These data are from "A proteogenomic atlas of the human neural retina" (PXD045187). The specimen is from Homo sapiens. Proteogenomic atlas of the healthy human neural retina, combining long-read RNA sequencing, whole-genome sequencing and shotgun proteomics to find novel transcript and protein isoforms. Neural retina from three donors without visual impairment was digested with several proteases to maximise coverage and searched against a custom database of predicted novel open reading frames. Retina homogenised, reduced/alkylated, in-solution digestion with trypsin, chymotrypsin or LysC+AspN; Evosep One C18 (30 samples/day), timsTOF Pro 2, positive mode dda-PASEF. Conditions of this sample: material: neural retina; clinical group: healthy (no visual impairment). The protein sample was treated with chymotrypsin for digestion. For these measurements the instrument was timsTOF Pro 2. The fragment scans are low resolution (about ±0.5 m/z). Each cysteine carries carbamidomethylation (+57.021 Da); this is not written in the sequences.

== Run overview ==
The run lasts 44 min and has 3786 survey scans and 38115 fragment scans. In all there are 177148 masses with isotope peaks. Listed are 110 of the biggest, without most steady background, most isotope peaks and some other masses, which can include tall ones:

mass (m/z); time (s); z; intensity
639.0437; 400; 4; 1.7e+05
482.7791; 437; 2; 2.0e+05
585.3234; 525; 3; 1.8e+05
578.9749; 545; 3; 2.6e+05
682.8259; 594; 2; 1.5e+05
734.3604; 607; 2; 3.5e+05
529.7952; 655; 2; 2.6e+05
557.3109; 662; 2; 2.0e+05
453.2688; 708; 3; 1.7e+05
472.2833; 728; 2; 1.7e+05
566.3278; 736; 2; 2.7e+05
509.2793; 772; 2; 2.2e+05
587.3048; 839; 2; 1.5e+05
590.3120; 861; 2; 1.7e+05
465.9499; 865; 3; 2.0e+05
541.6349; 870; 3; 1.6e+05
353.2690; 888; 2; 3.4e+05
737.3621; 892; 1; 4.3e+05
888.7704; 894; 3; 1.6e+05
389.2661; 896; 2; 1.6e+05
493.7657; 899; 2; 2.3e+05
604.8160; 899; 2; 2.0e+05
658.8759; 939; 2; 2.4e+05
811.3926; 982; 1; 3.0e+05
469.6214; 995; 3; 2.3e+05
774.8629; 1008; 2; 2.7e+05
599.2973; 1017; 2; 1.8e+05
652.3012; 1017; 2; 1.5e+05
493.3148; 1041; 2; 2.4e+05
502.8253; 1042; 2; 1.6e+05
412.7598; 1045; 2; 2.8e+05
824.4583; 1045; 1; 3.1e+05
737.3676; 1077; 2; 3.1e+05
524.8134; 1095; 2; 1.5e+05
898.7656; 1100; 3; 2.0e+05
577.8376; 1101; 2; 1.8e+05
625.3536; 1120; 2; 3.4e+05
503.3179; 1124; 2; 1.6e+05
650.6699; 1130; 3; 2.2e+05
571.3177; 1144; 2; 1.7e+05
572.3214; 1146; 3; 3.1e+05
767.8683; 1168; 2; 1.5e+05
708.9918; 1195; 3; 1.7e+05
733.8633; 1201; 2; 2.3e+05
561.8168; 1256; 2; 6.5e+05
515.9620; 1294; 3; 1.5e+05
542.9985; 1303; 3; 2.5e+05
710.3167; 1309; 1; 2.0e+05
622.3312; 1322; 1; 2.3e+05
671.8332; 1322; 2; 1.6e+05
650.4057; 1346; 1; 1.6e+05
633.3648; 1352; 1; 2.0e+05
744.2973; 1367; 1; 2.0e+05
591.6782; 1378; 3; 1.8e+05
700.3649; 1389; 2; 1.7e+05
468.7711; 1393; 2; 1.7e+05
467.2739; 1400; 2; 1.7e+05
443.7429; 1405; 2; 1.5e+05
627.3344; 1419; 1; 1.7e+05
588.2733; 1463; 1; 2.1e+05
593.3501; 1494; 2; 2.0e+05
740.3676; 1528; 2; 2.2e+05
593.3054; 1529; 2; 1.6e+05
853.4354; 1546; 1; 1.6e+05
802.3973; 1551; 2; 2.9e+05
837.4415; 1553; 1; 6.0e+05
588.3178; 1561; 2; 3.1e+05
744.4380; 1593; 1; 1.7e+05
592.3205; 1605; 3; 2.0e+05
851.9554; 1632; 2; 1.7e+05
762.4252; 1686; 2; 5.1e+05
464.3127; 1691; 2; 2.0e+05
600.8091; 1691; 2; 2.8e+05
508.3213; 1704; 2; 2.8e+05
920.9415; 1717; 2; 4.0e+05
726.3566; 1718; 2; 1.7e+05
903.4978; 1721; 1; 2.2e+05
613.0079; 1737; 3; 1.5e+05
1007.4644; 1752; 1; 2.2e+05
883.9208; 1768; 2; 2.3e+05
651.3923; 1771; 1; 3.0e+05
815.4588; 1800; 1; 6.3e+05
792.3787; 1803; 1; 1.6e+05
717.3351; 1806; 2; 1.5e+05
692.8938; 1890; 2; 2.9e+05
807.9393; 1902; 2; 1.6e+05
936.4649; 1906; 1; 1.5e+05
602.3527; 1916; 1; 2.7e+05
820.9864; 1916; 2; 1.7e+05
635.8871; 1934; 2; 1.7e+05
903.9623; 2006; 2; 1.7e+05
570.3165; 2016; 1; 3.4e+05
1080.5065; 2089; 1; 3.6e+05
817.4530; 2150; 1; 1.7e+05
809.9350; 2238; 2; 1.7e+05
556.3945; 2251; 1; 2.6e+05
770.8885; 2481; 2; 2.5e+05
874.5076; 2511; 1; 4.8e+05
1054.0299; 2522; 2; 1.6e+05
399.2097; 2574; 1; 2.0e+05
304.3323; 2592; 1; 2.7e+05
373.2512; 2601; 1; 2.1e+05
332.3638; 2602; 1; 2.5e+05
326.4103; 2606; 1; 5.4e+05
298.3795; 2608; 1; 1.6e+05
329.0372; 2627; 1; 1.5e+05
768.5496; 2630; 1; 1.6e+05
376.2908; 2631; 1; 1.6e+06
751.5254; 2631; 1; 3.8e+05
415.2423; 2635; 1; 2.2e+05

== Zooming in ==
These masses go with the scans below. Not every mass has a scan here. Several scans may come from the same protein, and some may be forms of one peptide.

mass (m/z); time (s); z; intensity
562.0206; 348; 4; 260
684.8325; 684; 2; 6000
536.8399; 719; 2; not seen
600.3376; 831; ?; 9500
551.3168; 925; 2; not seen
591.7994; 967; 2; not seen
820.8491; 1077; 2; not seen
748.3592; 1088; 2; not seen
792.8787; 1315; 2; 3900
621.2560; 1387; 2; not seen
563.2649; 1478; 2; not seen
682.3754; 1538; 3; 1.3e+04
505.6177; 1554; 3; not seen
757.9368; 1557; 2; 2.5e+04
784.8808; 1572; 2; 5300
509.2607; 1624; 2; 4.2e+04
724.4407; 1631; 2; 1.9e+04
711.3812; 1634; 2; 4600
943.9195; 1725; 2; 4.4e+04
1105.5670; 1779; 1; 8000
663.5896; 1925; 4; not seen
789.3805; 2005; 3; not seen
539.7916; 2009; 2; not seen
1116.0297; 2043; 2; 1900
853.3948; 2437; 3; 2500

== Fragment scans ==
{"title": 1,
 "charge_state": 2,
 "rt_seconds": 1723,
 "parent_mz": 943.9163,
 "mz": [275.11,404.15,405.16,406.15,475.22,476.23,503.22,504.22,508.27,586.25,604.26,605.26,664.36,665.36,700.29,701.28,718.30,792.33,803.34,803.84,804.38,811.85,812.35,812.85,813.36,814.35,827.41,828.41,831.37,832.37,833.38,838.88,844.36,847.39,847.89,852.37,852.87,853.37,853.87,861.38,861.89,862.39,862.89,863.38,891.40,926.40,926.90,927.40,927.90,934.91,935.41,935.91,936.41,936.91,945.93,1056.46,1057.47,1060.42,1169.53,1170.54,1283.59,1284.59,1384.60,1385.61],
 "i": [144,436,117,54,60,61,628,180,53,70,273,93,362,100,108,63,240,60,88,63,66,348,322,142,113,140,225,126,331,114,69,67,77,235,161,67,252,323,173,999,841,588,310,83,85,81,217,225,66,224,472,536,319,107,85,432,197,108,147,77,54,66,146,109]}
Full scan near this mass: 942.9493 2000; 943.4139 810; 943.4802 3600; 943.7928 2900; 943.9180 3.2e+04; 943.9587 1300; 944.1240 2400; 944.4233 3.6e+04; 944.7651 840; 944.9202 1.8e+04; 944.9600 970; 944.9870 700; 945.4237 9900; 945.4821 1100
Assignment: NCEVTNLNDYRENVF
How sure: 99%
From: Acidic leucine-rich nuclear phosphoprotein 32 family member A (ANP32A, P39687)
Annotated peaks:
275.11  b2
404.15  b3
405.16  b3 iso1
475.22  a4
503.22  b4
504.22  b4 iso1
508.27  y4
586.25  b5-H2O
604.26  b5
605.26  b5 iso1
664.36  y5
665.36  y5 iso1
700.29  b6-H2O
718.30  b6
811.85  b13++
814.35  b7-NH3
827.41  y6
828.41  y6 iso1
831.37  b7
832.37  b7 iso1
861.38  b14++
927.40  b8-H2O
935.41  precursor-H2O++
935.91  precursor-NH3++
1056.46  y8
1057.47  y8 iso1
1060.42  b9
1169.53  y9
1170.54  y9 iso1
1283.59  y10
1384.60  y11
1385.61  y11 iso1

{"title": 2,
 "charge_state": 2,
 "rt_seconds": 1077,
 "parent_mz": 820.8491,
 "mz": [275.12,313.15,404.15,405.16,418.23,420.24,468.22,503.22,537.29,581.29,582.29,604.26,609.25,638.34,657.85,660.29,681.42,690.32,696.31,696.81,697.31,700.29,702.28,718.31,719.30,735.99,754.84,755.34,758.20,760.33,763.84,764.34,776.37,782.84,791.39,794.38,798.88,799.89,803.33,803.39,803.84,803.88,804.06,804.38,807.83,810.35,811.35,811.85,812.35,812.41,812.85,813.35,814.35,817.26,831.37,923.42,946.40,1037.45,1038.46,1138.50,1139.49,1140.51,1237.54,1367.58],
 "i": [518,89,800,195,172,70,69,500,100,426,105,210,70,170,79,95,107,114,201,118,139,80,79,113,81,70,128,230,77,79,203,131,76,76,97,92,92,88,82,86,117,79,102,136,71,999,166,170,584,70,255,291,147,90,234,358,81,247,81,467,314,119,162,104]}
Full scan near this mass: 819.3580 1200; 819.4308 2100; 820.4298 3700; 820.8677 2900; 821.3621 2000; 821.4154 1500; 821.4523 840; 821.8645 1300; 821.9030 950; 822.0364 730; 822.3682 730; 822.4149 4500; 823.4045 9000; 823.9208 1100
Compared with scan 1, this peptide measures about 246.13 Da lighter. The peaks in common include scan 1's b2, b3, b4, b5, b6 and b7. Shifted by that mass: scan 1's y5 to 418.23 (y3 here), y6 to 581.29 (y4 here), y8 to 810.35 (y6 here), y9 to 923.42 (y7 here), y10 to 1037.45 (y8 here).
Assignment: NCEVTNLNDYREN
How sure: 99%
From: Acidic leucine-rich nuclear phosphoprotein 32 family member A (ANP32A, P39687)
Annotated peaks:
275.12  b2
404.15  b3
405.16  b3 iso1
418.23  y3
503.22  b4
581.29  y4
582.29  y4 iso1
604.26  b5
690.32  a6 or b11++
696.31  y5
700.29  b6-H2O
718.31  b6
754.84  b12++ or y12-H2O++
763.84  y12++
803.39  a7
810.35  y6
811.35  y6 iso1
811.85  precursor-H2O++
831.37  b7
923.42  y7
1037.45  y8
1038.46  y8 iso1
1138.50  y9
1139.49  y9 iso1
1237.54  y10

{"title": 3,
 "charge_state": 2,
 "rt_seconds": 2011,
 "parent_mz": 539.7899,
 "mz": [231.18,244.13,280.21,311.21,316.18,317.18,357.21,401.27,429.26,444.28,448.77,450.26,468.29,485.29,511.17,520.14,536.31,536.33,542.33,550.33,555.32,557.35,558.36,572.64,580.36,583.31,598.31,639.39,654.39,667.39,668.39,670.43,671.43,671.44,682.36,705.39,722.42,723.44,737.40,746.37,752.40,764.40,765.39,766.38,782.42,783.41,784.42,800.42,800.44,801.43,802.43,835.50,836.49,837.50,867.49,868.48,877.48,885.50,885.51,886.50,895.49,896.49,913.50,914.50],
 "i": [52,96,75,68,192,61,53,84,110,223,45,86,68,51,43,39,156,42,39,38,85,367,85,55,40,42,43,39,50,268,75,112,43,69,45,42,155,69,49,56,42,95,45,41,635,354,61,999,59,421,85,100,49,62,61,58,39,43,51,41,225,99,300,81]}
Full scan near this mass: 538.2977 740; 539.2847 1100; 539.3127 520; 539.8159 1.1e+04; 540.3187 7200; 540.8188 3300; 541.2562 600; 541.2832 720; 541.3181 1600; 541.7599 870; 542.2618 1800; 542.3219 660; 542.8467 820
Assignment: ENLKSLDLF
How sure: 99%
From: Acidic leucine-rich nuclear phosphoprotein 32 family member A (ANP32A, P39687) (or a close relative)
Annotated peaks:
244.13  b2
357.21  b3
468.29  b4-NH3
485.29  b4
555.32  b5-NH3
667.39  b6-H2O
705.39  y6-NH3
722.42  y6
723.44  y6 iso1
782.42  b7-H2O
783.41  b7-H2O iso1
800.42  b7
835.50  y7
836.49  y7 iso1
885.51  a8
895.49  b8-H2O
913.50  b8
914.50  b8 iso1

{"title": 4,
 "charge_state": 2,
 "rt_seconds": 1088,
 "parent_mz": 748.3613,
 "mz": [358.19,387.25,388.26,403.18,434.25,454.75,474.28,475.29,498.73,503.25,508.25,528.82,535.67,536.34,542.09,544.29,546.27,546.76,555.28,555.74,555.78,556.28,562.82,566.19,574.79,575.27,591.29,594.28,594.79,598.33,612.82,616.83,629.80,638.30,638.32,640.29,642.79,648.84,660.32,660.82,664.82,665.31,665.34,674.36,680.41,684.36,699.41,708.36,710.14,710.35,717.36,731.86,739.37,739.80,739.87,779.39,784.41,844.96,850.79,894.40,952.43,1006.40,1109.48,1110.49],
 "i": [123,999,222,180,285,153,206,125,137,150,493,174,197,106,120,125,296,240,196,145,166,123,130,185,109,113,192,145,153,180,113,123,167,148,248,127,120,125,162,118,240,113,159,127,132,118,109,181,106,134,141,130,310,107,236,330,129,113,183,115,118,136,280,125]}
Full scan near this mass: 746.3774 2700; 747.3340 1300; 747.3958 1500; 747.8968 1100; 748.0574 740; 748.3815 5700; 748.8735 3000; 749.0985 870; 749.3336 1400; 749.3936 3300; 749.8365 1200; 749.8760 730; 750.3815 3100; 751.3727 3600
Assignment: HANANLSADQSPSAL
How sure: 90%
From: PDZ and LIM domain protein 5 (PDLIM5, Q96HC4)
Annotated peaks:
387.25  y4
388.26  y4 iso1
474.28  y5
508.25  b5
708.36  b7
717.36  y7
739.37  precursor-H2O++
779.39  b8
894.40  b9
1109.48  b11
1110.49  b11 iso1

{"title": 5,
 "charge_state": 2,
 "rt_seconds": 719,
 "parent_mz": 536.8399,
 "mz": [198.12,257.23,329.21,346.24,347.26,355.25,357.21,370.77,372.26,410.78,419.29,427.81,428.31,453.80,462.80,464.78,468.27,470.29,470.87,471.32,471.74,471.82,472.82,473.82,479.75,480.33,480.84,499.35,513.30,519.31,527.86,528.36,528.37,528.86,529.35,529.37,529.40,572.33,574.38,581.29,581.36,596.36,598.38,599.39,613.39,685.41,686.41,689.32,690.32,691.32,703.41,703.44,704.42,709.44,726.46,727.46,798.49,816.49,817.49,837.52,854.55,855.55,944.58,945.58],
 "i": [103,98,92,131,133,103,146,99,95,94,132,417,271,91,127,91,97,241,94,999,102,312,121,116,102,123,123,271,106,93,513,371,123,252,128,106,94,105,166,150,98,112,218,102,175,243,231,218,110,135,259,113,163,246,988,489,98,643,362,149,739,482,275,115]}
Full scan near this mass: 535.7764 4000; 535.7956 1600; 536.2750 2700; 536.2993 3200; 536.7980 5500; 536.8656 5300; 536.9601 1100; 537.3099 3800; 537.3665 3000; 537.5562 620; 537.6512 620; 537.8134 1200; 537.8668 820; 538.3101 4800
Assignment: KKLENLKSL
How sure: 99%
From: Acidic leucine-rich nuclear phosphoprotein 32 family member A (ANP32A, P39687)
Annotated peaks:
257.23  b2
329.21  y3-H2O
347.26  y3
427.81  b7++
471.32  b8++ or a4
499.35  b4
527.86  precursor-H2O++
574.38  y5
596.36  b5-NH3
613.39  b5
685.41  y6-H2O
703.41  y6
709.44  b6-NH3
726.46  b6
727.46  b6 iso1
798.49  y7-H2O
816.49  y7
817.49  y7 iso1
837.52  b7-NH3
854.55  b7
855.55  b7 iso1
944.58  y8
945.58  y8 iso1

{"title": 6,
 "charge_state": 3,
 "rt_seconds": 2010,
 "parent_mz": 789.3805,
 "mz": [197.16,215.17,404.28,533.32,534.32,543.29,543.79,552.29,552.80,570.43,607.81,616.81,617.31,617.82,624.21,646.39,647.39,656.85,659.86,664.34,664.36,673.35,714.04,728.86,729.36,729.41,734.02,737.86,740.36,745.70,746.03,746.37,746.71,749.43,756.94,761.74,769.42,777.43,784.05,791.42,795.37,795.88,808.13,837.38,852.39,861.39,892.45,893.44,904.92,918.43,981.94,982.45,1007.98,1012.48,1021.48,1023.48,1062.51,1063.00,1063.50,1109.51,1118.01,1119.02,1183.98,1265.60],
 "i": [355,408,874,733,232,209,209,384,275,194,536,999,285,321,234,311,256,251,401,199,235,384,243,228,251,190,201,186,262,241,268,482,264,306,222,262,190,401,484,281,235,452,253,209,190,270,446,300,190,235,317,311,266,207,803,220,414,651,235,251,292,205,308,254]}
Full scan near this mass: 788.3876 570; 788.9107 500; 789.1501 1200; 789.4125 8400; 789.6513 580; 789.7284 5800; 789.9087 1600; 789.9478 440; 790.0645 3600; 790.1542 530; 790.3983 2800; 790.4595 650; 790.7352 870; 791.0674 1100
Assignment: EITGRTTTNEELEDMLESGKL
How sure: 99%
From: Syntaxin-1B (STX1B, P61266)
Annotated peaks:
215.17  a2
404.28  y4
533.32  y5
534.32  y5 iso1
543.29  b10-H2O++
552.29  b10++
607.81  b11-H2O++
616.81  b11++
646.39  y6
664.36  b12-H2O++
673.35  b12++
728.86  b13-H2O++
737.86  b13++
746.71  y20+++
777.43  y7
795.37  b14++ or y14-H2O++
861.39  b15++
892.45  y8
893.44  y8 iso1
981.94  b17++
1012.48  y18++
1021.48  y9
1063.00  y19++
1118.01  b20++

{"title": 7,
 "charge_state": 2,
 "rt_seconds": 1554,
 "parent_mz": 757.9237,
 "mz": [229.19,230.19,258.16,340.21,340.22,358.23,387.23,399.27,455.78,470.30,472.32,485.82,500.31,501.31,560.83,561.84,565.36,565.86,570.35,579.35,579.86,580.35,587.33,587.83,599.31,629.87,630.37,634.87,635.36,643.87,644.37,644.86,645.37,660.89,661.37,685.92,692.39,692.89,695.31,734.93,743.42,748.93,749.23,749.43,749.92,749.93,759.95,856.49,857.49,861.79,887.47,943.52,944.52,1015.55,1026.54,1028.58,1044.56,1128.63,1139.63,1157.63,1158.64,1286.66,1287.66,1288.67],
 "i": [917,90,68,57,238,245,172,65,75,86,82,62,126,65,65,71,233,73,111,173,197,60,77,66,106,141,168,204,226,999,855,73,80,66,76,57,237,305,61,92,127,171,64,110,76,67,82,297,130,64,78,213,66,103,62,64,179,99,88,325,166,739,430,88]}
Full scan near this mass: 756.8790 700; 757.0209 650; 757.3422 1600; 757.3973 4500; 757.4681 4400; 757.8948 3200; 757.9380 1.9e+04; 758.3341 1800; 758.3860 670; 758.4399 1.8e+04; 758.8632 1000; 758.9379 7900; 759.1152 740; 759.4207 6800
Assignment: SGNKIKDLSTIEPL
How sure: 70%
Runners-up: SGNKLKDISTLEPL (25%)
From: Acidic leucine-rich nuclear phosphoprotein 32 family member A (ANP32A, P39687) (or a close relative)
Annotated peaks (first sequence):
229.19  y2
340.22  y3-H2O
358.23  y3
387.23  b4
472.32  a5
500.31  b5
579.35  b11++
643.87  b12++
685.92  y12++
692.39  b13++
743.42  b7
748.93  precursor-H2O++
856.49  b8
857.49  b8 iso1
887.47  y8
943.52  b9
944.52  b9 iso1
1015.55  y9
1026.54  b10-H2O
1044.56  b10
1128.63  y10
1139.63  b11-H2O
1157.63  b11
1158.64  b11 iso1
1286.66  b12
1287.66  b12 iso1

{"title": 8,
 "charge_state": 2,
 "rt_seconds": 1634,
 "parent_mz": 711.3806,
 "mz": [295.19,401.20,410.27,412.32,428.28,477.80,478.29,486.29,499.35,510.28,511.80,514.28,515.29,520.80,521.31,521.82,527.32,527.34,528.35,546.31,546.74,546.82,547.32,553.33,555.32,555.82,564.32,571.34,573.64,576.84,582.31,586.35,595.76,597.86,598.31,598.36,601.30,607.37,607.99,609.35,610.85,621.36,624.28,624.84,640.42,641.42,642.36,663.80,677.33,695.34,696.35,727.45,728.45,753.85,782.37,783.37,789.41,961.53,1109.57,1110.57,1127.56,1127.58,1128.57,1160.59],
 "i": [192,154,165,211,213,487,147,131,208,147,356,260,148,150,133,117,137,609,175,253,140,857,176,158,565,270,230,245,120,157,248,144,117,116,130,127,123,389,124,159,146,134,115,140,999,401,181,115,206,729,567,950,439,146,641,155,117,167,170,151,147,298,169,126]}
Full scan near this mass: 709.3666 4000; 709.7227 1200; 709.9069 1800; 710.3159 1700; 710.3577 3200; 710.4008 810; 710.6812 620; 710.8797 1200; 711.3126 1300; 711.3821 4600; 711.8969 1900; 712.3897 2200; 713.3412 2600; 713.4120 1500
Assignment: LDKAVLSPESSIY
How sure: 99%
From: Potassium voltage-gated channel subfamily B member 1 (KCNB1, Q14721)
Annotated peaks:
295.19  y2
410.27  b4-H2O
428.28  b4
499.35  a5
510.28  b5-NH3
527.34  b5
528.35  b5 iso1
598.31  y5
640.42  b6
641.42  b6 iso1
677.33  y6-H2O
695.34  y6
727.45  b7
728.45  b7 iso1
782.37  y7
783.37  y7 iso1
1109.57  b11-H2O
1127.58  b11
1128.57  b11 iso1

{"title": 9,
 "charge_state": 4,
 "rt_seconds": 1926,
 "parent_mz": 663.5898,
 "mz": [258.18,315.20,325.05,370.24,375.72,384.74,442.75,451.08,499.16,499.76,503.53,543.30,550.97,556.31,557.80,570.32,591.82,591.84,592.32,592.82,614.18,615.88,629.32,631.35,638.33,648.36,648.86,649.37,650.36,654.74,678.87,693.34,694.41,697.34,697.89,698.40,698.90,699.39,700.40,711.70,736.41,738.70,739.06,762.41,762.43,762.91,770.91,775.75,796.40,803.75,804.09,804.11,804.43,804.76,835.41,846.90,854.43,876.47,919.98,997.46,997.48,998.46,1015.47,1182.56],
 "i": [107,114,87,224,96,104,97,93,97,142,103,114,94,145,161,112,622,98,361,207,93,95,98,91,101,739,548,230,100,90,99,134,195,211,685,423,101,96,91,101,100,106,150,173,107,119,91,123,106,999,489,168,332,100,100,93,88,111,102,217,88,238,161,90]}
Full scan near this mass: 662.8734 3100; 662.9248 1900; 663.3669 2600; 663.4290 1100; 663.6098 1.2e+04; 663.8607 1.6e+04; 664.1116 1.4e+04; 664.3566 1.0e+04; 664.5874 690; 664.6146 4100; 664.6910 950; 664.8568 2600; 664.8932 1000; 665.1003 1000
Assignment: ELSDNRVSGGLEVLAEKCPNLTHL
How sure: 99%
From: Acidic leucine-rich nuclear phosphoprotein 32 family member A (ANP32A, P39687)
Annotated peaks:
370.24  y3
591.82  y10++
629.32  b12++
648.36  y11++
678.87  b13++
694.41  y6
697.34  b6-H2O
697.89  y12++
770.91  b15++
796.40  b7-H2O
803.75  y22+++
835.41  b16++
854.43  y7
997.46  b10-H2O
998.46  b10-NH3
1015.47  b10
1182.56  y10

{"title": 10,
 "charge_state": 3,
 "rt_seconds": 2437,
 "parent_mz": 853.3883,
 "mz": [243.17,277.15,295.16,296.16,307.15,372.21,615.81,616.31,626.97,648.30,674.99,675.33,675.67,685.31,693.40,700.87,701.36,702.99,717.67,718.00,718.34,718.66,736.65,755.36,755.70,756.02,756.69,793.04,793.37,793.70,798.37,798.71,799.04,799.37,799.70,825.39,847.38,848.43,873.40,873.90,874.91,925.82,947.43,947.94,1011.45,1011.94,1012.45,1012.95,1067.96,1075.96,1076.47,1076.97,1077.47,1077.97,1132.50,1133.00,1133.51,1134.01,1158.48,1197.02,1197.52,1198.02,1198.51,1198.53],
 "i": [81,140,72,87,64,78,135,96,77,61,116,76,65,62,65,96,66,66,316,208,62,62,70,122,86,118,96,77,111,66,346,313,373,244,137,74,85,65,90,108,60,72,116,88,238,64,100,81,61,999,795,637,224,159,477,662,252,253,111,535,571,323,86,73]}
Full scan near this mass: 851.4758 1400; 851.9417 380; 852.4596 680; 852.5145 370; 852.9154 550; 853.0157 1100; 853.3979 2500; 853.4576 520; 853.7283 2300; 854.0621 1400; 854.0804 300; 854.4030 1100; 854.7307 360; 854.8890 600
Assignment: DNSRSNEGKLEGLTDEFEELEF
How sure: 90%
From: Acidic leucine-rich nuclear phosphoprotein 32 family member A (ANP32A, P39687)
Annotated peaks:
277.15  y2-H2O
295.16  y2
615.81  b11++
648.30  y5-H2O
674.99  b18+++
700.87  b13++
717.67  b19+++
755.36  b20+++
798.37  b21+++
847.38  precursor-H2O+++
873.90  b16++
947.43  b17++
1011.45  b18++
1075.96  b19++
1133.00  b20++
1158.48  y9
1197.52  b21++

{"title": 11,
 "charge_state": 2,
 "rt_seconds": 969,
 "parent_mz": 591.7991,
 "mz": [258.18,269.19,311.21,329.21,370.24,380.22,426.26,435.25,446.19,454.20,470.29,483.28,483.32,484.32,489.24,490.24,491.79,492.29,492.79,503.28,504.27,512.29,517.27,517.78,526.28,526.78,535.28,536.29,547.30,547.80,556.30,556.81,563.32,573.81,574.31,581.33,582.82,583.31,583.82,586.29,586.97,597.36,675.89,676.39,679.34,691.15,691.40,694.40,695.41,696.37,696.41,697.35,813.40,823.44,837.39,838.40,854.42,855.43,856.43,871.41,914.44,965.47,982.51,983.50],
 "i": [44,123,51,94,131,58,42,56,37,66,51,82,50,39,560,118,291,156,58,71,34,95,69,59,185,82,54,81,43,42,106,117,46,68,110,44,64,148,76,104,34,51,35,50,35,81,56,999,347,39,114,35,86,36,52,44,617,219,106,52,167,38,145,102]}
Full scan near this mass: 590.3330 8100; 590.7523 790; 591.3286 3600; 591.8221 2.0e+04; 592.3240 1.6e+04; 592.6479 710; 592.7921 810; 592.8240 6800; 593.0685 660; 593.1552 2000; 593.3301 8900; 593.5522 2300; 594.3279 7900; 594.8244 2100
Compared with scan 9, this peptide measures about 1468.75 Da lighter. The peaks in common include that scan's y3, y6 and y7.
Assignment: AEKCPNLTHL
How sure: 99%
From: Acidic leucine-rich nuclear phosphoprotein 32 family member A (ANP32A, P39687) (or a close relative)
Annotated peaks:
269.19  y2
311.21  b3-H2O
329.21  b3
370.24  y3
483.28  y4
489.24  b4
490.24  b4 iso1
491.79  y8++
526.28  b9++
556.30  y9++
582.82  precursor-H2O++
586.29  b5
597.36  y5
676.39  y6-H2O
694.40  y6
695.41  y6 iso1
813.40  b7
837.39  y7-NH3
854.42  y7
855.43  y7 iso1
914.44  b8
965.47  y8-NH3
982.51  y8
983.50  y8 iso1

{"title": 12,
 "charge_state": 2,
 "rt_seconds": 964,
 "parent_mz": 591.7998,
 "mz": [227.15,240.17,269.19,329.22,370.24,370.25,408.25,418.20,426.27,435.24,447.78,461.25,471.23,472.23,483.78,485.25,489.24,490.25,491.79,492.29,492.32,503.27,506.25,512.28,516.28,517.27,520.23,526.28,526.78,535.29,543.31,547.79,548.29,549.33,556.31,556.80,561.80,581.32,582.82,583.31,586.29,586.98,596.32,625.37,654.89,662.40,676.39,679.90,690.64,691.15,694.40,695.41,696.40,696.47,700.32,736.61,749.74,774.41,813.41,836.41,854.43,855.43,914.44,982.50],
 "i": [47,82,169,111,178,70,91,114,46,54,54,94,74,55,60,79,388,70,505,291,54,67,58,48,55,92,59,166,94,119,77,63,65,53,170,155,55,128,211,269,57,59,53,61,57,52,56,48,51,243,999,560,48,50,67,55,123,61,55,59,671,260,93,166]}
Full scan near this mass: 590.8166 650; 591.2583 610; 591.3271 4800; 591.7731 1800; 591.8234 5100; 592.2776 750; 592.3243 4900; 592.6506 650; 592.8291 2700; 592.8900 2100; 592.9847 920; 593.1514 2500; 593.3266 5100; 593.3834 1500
The same precursor as scan 11 and at about the same time. Recurring here: scan 11's b9++, y2, y3, y6, y7, y8, y8++ and y9++.
Assignment: AEKCPNLTHL
How sure: 99%
From: Acidic leucine-rich nuclear phosphoprotein 32 family member A (ANP32A, P39687) (or a close relative)
Annotated peaks:
269.19  y2
329.22  b3
370.24  y3
461.25  a4
471.23  b4-H2O
489.24  b4
490.25  b4 iso1
491.79  y8++
526.28  b9++
556.31  y9++
582.82  precursor-H2O++
586.29  b5
676.39  y6-H2O
694.40  y6
695.41  y6 iso1
700.32  b6
813.41  b7
836.41  y7-H2O
854.43  y7
855.43  y7 iso1
914.44  b8
982.50  y8

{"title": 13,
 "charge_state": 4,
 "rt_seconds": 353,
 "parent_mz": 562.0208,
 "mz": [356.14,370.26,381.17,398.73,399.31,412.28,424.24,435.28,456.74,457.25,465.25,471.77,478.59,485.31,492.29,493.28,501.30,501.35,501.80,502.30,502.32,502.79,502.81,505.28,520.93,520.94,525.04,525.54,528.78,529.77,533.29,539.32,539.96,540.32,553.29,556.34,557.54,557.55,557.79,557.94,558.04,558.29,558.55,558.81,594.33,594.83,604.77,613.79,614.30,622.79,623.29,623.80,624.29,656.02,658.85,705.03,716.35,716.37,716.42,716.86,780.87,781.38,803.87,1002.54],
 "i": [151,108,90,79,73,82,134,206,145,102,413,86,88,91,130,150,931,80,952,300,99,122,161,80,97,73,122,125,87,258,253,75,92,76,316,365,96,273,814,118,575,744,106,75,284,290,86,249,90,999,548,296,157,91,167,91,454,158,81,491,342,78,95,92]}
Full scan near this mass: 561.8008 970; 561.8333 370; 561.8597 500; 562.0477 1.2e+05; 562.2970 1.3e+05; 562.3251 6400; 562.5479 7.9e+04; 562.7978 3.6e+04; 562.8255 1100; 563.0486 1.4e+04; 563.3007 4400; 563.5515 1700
Assignment: CRPAAGPFPGSQTSDTLPEVSA
How sure: 75%
Annotated peaks:
485.31  b4
539.32  b5-NH3
556.34  b5
557.54  b5 iso1
557.79  precursor-H2O++++
613.79  b12++
716.35  y7

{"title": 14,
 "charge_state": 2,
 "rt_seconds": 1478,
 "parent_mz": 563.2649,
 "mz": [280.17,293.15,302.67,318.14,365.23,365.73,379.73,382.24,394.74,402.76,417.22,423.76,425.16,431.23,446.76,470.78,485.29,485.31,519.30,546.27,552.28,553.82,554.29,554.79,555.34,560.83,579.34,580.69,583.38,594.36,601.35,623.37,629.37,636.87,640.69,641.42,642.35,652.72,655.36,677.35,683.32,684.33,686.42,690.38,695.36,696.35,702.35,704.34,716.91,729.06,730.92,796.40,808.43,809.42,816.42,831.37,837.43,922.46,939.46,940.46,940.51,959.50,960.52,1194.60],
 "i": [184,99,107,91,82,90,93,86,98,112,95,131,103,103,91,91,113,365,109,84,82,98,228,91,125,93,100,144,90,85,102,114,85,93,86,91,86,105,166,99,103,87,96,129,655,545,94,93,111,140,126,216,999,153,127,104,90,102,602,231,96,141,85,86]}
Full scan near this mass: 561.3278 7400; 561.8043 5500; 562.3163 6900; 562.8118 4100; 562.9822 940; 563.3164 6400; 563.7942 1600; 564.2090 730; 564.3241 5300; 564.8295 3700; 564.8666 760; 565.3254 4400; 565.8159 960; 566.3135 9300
Assignment: GEMIDRIEY
How sure: 99%
From: Syntaxin-1B (STX1B, P61266) (or a close relative)
Annotated peaks:
293.15  y2-H2O
318.14  b3
431.23  b4
546.27  b5
554.29  precursor-H2O++
677.35  y5-H2O
695.36  y5
702.35  b6
808.43  y6
809.42  y6 iso1
922.46  y7-NH3
939.46  y7
940.46  y7 iso1

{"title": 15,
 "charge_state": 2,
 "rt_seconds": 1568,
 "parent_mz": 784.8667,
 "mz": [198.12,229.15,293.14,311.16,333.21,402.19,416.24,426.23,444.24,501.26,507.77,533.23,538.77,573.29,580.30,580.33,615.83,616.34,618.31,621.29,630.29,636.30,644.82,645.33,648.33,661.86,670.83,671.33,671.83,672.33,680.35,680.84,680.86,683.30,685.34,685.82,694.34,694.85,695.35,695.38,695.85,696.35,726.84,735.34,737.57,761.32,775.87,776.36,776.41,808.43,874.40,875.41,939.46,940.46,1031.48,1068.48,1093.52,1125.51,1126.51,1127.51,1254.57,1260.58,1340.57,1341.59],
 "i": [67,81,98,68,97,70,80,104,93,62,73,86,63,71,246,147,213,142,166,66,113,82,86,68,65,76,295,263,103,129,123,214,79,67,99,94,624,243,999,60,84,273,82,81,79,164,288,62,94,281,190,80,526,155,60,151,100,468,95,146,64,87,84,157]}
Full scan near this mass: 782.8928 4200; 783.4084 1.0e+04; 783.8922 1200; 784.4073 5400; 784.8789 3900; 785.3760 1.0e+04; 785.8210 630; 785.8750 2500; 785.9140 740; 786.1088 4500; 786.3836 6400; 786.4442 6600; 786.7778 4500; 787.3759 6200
Against scan 14, the neutral mass is about 443.20 Da heavier. Shared peaks include scan 14's y5, y6 and y7. Shifted by that mass: scan 14's b3 to 761.32 (b7 here), b4 to 874.40 (b8 here).
Assignment: VESQGEMIDRIEY
How sure: 99%
From: Syntaxin-1B (STX1B, P61266) (or a close relative)
Annotated peaks:
229.15  b2
293.14  y2-H2O
311.16  y2
416.24  a4
426.23  b4-H2O
444.24  b4
501.26  b5
573.29  b10++
580.30  y4
618.31  y10-H2O++
630.29  b6
661.86  y11-H2O++
670.83  y11++
694.34  b12++
695.35  y5
735.34  y12++
761.32  b7
775.87  precursor-H2O++
808.43  y6
874.40  b8
875.41  b8 iso1
939.46  y7
940.46  y7 iso1
1068.48  y8
1125.51  y9
1126.51  y9 iso1
1127.51  b10-H2O
1340.57  y11

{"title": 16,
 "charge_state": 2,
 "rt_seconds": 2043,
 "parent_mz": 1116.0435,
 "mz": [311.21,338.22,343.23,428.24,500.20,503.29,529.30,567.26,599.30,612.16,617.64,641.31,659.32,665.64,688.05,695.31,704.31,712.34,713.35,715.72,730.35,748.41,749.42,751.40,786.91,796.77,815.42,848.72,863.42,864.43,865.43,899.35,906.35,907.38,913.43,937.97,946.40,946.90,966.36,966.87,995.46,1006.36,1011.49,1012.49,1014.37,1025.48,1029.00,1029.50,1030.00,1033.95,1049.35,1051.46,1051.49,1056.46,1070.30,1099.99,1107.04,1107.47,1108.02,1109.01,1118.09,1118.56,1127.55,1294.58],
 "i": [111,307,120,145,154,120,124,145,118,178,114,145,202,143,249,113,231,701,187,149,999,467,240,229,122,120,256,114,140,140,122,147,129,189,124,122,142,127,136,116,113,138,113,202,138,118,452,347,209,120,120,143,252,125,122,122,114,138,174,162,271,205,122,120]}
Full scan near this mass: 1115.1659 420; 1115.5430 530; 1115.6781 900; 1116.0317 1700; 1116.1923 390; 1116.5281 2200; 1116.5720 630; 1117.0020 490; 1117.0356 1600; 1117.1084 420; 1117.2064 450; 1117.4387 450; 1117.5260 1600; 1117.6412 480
Assignment: SSPVNSSAPLAEDIDPELARY
How sure: 90%
From: Hepatocyte growth factor-regulated tyrosine kinase substrate (HGS, O14964)
Annotated peaks:
338.22  y2
343.23  a4
641.31  b7-H2O
659.32  b7
712.34  b8-H2O
730.35  b8
748.41  y6
749.42  y6 iso1
751.40  y13++
786.91  y14++
863.42  y7
1011.49  b11
1029.00  y19++
1107.04  precursor-H2O++

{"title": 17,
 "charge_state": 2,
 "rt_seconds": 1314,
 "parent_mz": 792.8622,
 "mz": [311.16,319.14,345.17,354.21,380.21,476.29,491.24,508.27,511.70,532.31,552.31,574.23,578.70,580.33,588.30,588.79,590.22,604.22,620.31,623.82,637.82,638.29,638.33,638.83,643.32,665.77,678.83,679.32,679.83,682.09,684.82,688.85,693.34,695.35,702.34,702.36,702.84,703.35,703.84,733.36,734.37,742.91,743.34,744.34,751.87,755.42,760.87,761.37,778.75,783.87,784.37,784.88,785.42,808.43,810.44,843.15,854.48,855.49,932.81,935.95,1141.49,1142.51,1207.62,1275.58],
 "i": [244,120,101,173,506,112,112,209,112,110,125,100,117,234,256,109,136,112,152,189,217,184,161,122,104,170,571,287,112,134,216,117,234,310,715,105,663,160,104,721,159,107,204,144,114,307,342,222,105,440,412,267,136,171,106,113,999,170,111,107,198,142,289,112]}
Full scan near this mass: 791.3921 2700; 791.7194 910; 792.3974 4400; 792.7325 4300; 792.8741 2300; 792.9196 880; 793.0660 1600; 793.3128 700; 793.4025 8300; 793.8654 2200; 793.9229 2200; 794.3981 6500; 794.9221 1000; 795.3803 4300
Relative to scan 15, this peptide measures about 15.99 Da heavier. The peaks in common include that scan's y2, y4, y5 and y6. Shifted by that mass, divided by the ion's charge: that scan's b12++ to 702.34, y9 to 1141.49, y11++ to 678.83, y12++ to 743.34.
Assignment: VESQGEM(ox)IDRIEY
How sure: 99%
From: Syntaxin-1B (STX1B, P61266) (or a close relative)
Annotated peaks:
311.16  y2
580.33  y4
678.83  y11++
695.35  y5
702.34  b12++
743.34  y12++
783.87  precursor-H2O++
808.43  y6
1141.49  y9
1142.51  y9 iso1

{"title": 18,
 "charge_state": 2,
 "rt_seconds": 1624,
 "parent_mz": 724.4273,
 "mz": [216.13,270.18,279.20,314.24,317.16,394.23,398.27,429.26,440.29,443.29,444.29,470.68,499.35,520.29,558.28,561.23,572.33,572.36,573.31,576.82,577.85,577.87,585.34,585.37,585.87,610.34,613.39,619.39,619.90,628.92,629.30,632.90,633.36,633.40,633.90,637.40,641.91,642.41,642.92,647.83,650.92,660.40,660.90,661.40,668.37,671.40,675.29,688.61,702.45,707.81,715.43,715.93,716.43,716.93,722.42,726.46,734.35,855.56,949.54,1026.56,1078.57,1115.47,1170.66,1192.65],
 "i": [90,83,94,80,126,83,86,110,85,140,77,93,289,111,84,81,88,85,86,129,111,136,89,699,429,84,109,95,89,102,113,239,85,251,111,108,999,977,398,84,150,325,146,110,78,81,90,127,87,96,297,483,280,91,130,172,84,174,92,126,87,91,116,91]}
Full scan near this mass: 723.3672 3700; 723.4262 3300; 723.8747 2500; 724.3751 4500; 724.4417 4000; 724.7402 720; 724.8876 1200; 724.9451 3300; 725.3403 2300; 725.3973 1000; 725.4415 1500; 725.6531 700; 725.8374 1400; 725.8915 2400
Relative to scan 3, the neutral mass is about 369.27 Da heavier. The peaks in common include that scan's y6. Shifted by that mass: scan 3's b2 to 613.39 (b5 here), b3 to 726.46 (b6 here).
Assignment: KKLENLKSLDLF
How sure: 99%
From: Acidic leucine-rich nuclear phosphoprotein 32 family member A (ANP32A, P39687)
Annotated peaks:
279.20  y2
394.23  y3
499.35  b4
585.34  a5 or b10++
613.39  b5
641.91  b11++
660.40  y11++
715.43  precursor-H2O++
722.42  y6
726.46  b6
949.54  y8
1078.57  y9

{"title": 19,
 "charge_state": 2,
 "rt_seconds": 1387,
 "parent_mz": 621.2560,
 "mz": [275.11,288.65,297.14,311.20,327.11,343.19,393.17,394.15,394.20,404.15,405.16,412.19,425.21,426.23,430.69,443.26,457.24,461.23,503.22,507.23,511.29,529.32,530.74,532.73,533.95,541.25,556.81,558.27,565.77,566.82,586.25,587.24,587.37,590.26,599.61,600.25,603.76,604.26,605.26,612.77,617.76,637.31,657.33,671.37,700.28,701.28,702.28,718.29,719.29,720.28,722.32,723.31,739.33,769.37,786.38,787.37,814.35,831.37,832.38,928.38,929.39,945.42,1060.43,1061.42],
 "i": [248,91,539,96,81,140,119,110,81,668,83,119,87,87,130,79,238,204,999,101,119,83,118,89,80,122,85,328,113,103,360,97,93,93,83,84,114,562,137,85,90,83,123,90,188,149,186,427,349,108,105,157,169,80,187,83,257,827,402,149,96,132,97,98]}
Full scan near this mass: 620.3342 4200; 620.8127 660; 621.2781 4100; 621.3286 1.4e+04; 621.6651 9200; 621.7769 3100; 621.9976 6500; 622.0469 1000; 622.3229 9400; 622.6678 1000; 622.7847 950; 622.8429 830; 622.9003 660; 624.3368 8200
Compared with scan 2, this peptide measures about 399.19 Da lighter. The peaks in common include scan 2's b2, b3, b4, b5, b6 and b7. Moved by the same mass: scan 2's y5 to 297.14 (y2 here), y9 to 739.33 (y6 here).
Assignment: NCEVTNLNDY
How sure: 99%
From: Acidic leucine-rich nuclear phosphoprotein 32 family member A (ANP32A, P39687) (or a close relative)
Annotated peaks:
275.11  b2
297.14  y2
393.17  y3-H2O
404.15  b3
405.16  b3 iso1
503.22  b4
507.23  y4-NH3
586.25  b5-H2O
604.26  b5
605.26  b5 iso1
700.28  b6-H2O
718.29  b6
722.32  y6-NH3
739.33  y6
814.35  b7-NH3
831.37  b7
832.38  b7 iso1
928.38  b8-NH3
929.39  b8-NH3 iso1
945.42  b8
1060.43  b9

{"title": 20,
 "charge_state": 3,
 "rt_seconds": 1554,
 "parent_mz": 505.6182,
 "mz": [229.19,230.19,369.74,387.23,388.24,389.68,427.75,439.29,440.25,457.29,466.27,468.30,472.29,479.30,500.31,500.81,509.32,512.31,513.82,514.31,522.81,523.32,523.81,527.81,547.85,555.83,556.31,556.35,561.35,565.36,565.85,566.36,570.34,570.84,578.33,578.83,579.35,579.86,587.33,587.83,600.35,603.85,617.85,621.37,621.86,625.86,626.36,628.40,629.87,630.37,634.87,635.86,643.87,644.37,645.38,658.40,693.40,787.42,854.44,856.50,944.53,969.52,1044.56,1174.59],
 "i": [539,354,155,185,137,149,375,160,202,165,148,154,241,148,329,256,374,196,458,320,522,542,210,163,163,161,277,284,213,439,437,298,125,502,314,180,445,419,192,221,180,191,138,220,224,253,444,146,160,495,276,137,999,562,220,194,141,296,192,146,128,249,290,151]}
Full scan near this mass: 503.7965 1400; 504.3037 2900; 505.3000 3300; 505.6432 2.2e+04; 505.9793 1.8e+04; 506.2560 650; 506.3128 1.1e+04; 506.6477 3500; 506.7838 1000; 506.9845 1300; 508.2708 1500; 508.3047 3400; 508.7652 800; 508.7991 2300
Assignment: SGNKIKDLSTIEPL
How sure: 70%
Runners-up: SGNKLKDISTLEPL (25%)
From: Acidic leucine-rich nuclear phosphoprotein 32 family member A (ANP32A, P39687) (or a close relative)
Annotated peaks (first sequence):
229.19  y2
387.23  b4
472.29  b9++ or a5
500.31  b5
513.82  b10-H2O++
522.81  b10++
570.34  b11-H2O++
579.35  b11++
628.40  b6
634.87  b12-H2O++
643.87  b12++
856.50  b8
1044.56  b10

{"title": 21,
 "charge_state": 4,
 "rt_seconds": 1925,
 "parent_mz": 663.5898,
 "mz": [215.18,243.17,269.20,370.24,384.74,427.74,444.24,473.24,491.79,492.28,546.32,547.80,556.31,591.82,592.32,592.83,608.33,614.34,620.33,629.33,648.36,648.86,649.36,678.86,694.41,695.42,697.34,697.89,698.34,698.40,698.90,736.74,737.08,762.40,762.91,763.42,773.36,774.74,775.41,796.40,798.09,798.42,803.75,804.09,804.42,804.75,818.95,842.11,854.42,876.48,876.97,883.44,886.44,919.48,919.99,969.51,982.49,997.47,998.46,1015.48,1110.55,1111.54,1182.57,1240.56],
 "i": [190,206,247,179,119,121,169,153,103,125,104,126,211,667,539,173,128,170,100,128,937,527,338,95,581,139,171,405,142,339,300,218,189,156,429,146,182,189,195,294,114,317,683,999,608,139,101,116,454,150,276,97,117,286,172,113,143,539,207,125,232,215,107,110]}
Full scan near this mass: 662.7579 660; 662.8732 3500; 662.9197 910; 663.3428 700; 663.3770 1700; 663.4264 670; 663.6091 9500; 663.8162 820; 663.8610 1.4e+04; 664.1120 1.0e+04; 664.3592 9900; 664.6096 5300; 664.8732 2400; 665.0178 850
The same precursor as scan 9 and at about the same time. Recurring here: scan 9's y3, y6, y7, y10, y10++, y11++, y12++ and y22+++.
Assignment: ELSDNRVSGGLEVLAEKCPNLTHL
How sure: 99%
From: Acidic leucine-rich nuclear phosphoprotein 32 family member A (ANP32A, P39687)
Annotated peaks:
215.18  a2
243.17  b2
269.20  y2
370.24  y3
427.74  y7++
491.79  y8++
591.82  y10++
620.33  b12-H2O++
629.33  b12++
648.36  y11++
678.86  b13++
694.41  y6
695.42  y6 iso1
697.34  b6-H2O
697.89  y12++
736.74  y20+++
796.40  b7-H2O
804.09  y22+++
818.95  y14++
854.42  y7
883.44  b8-H2O
919.48  y17++
969.51  y18++
982.49  y8
997.47  b10-H2O
1015.48  b10
1110.55  b11-H2O
1182.57  y10

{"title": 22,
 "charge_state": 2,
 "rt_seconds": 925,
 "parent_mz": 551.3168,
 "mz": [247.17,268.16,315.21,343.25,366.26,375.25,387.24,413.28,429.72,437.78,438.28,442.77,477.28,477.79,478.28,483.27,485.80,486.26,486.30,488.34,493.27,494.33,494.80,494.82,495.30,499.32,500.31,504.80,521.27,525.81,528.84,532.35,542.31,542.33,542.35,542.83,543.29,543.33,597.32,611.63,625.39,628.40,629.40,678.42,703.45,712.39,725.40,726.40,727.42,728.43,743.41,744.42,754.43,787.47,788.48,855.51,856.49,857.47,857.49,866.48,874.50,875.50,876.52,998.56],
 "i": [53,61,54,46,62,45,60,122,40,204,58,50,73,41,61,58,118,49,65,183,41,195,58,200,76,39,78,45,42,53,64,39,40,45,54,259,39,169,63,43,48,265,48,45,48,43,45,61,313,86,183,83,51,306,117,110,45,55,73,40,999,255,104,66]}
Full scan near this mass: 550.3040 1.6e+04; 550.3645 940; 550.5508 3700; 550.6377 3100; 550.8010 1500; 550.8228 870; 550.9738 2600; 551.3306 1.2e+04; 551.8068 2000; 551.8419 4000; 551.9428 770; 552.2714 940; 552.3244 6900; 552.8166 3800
Assignment: NLSGNKIKDL
How sure: 70%
Runners-up: NLSGNKLKDI (25%)
From: Acidic leucine-rich nuclear phosphoprotein 32 family member A (ANP32A, P39687) (or a close relative)
Annotated peaks (first sequence):
247.17  y2
315.21  b3
375.25  y3
437.78  y8++
486.30  b5
488.34  y4
494.33  y9++
597.32  b6-NH3
712.39  y6-H2O
727.42  b7
728.43  b7 iso1
787.47  y7
788.48  y7 iso1
855.51  b8
857.49  y8-NH3
874.50  y8
875.50  y8 iso1

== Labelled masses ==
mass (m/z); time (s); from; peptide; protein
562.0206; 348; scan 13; CRPAAGPFPGSQTSDTLPEVSA (uncertain); -
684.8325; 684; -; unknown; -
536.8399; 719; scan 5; KKLENLKSL; ANP32A
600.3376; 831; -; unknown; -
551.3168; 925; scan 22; NLSGNKIKDL (I or L uncertain); ANP32A (or a close relative)
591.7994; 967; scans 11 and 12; AEKCPNLTHL; ANP32A (or a close relative)
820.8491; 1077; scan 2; NCEVTNLNDYREN; ANP32A
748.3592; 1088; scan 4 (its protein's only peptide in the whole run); HANANLSADQSPSAL; PDLIM5 (rests on one peptide)
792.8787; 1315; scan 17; VESQGEM(ox)IDRIEY; STX1B (or a close relative)
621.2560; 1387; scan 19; NCEVTNLNDY; ANP32A (or a close relative)
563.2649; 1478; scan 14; GEMIDRIEY; STX1B (or a close relative)
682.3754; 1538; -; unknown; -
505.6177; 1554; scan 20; SGNKIKDLSTIEPL (I or L uncertain); ANP32A (or a close relative)
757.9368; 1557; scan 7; SGNKIKDLSTIEPL (I or L uncertain); ANP32A (or a close relative)
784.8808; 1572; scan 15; VESQGEMIDRIEY; STX1B (or a close relative)
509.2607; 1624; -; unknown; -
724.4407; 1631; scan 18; KKLENLKSLDLF; ANP32A
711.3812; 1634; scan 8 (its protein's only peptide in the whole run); LDKAVLSPESSIY; KCNB1 (rests on one peptide)
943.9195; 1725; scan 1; NCEVTNLNDYRENVF; ANP32A
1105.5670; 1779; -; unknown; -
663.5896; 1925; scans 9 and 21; ELSDNRVSGGLEVLAEKCPNLTHL; ANP32A
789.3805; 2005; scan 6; EITGRTTTNEELEDMLESGKL; STX1B
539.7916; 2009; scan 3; ENLKSLDLF; ANP32A (or a close relative)
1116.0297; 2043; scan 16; SSPVNSSAPLAEDIDPELARY; HGS
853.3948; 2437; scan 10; DNSRSNEGKLEGLTDEFEELEF; ANP32A

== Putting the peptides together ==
- Scans 1, 2, 3, 5, 7, 9, 10, 11, 12, 18, 19, 20, 21 and 22: 11 peptides of Acidic leucine-rich nuclear phosphoprotein 32 family member A (ANP32A, P39687). These scans cover residues 25-46 and 70-136 of its 249 residues. 5 of the peptides could also come from a close relative.
- Scans 6, 14, 15 and 17: 3 peptides of Syntaxin-1B (STX1B, P61266). These scans cover residues 153-173 and 222-234 of its 288 residues. 2 of the peptides could also come from a close relative.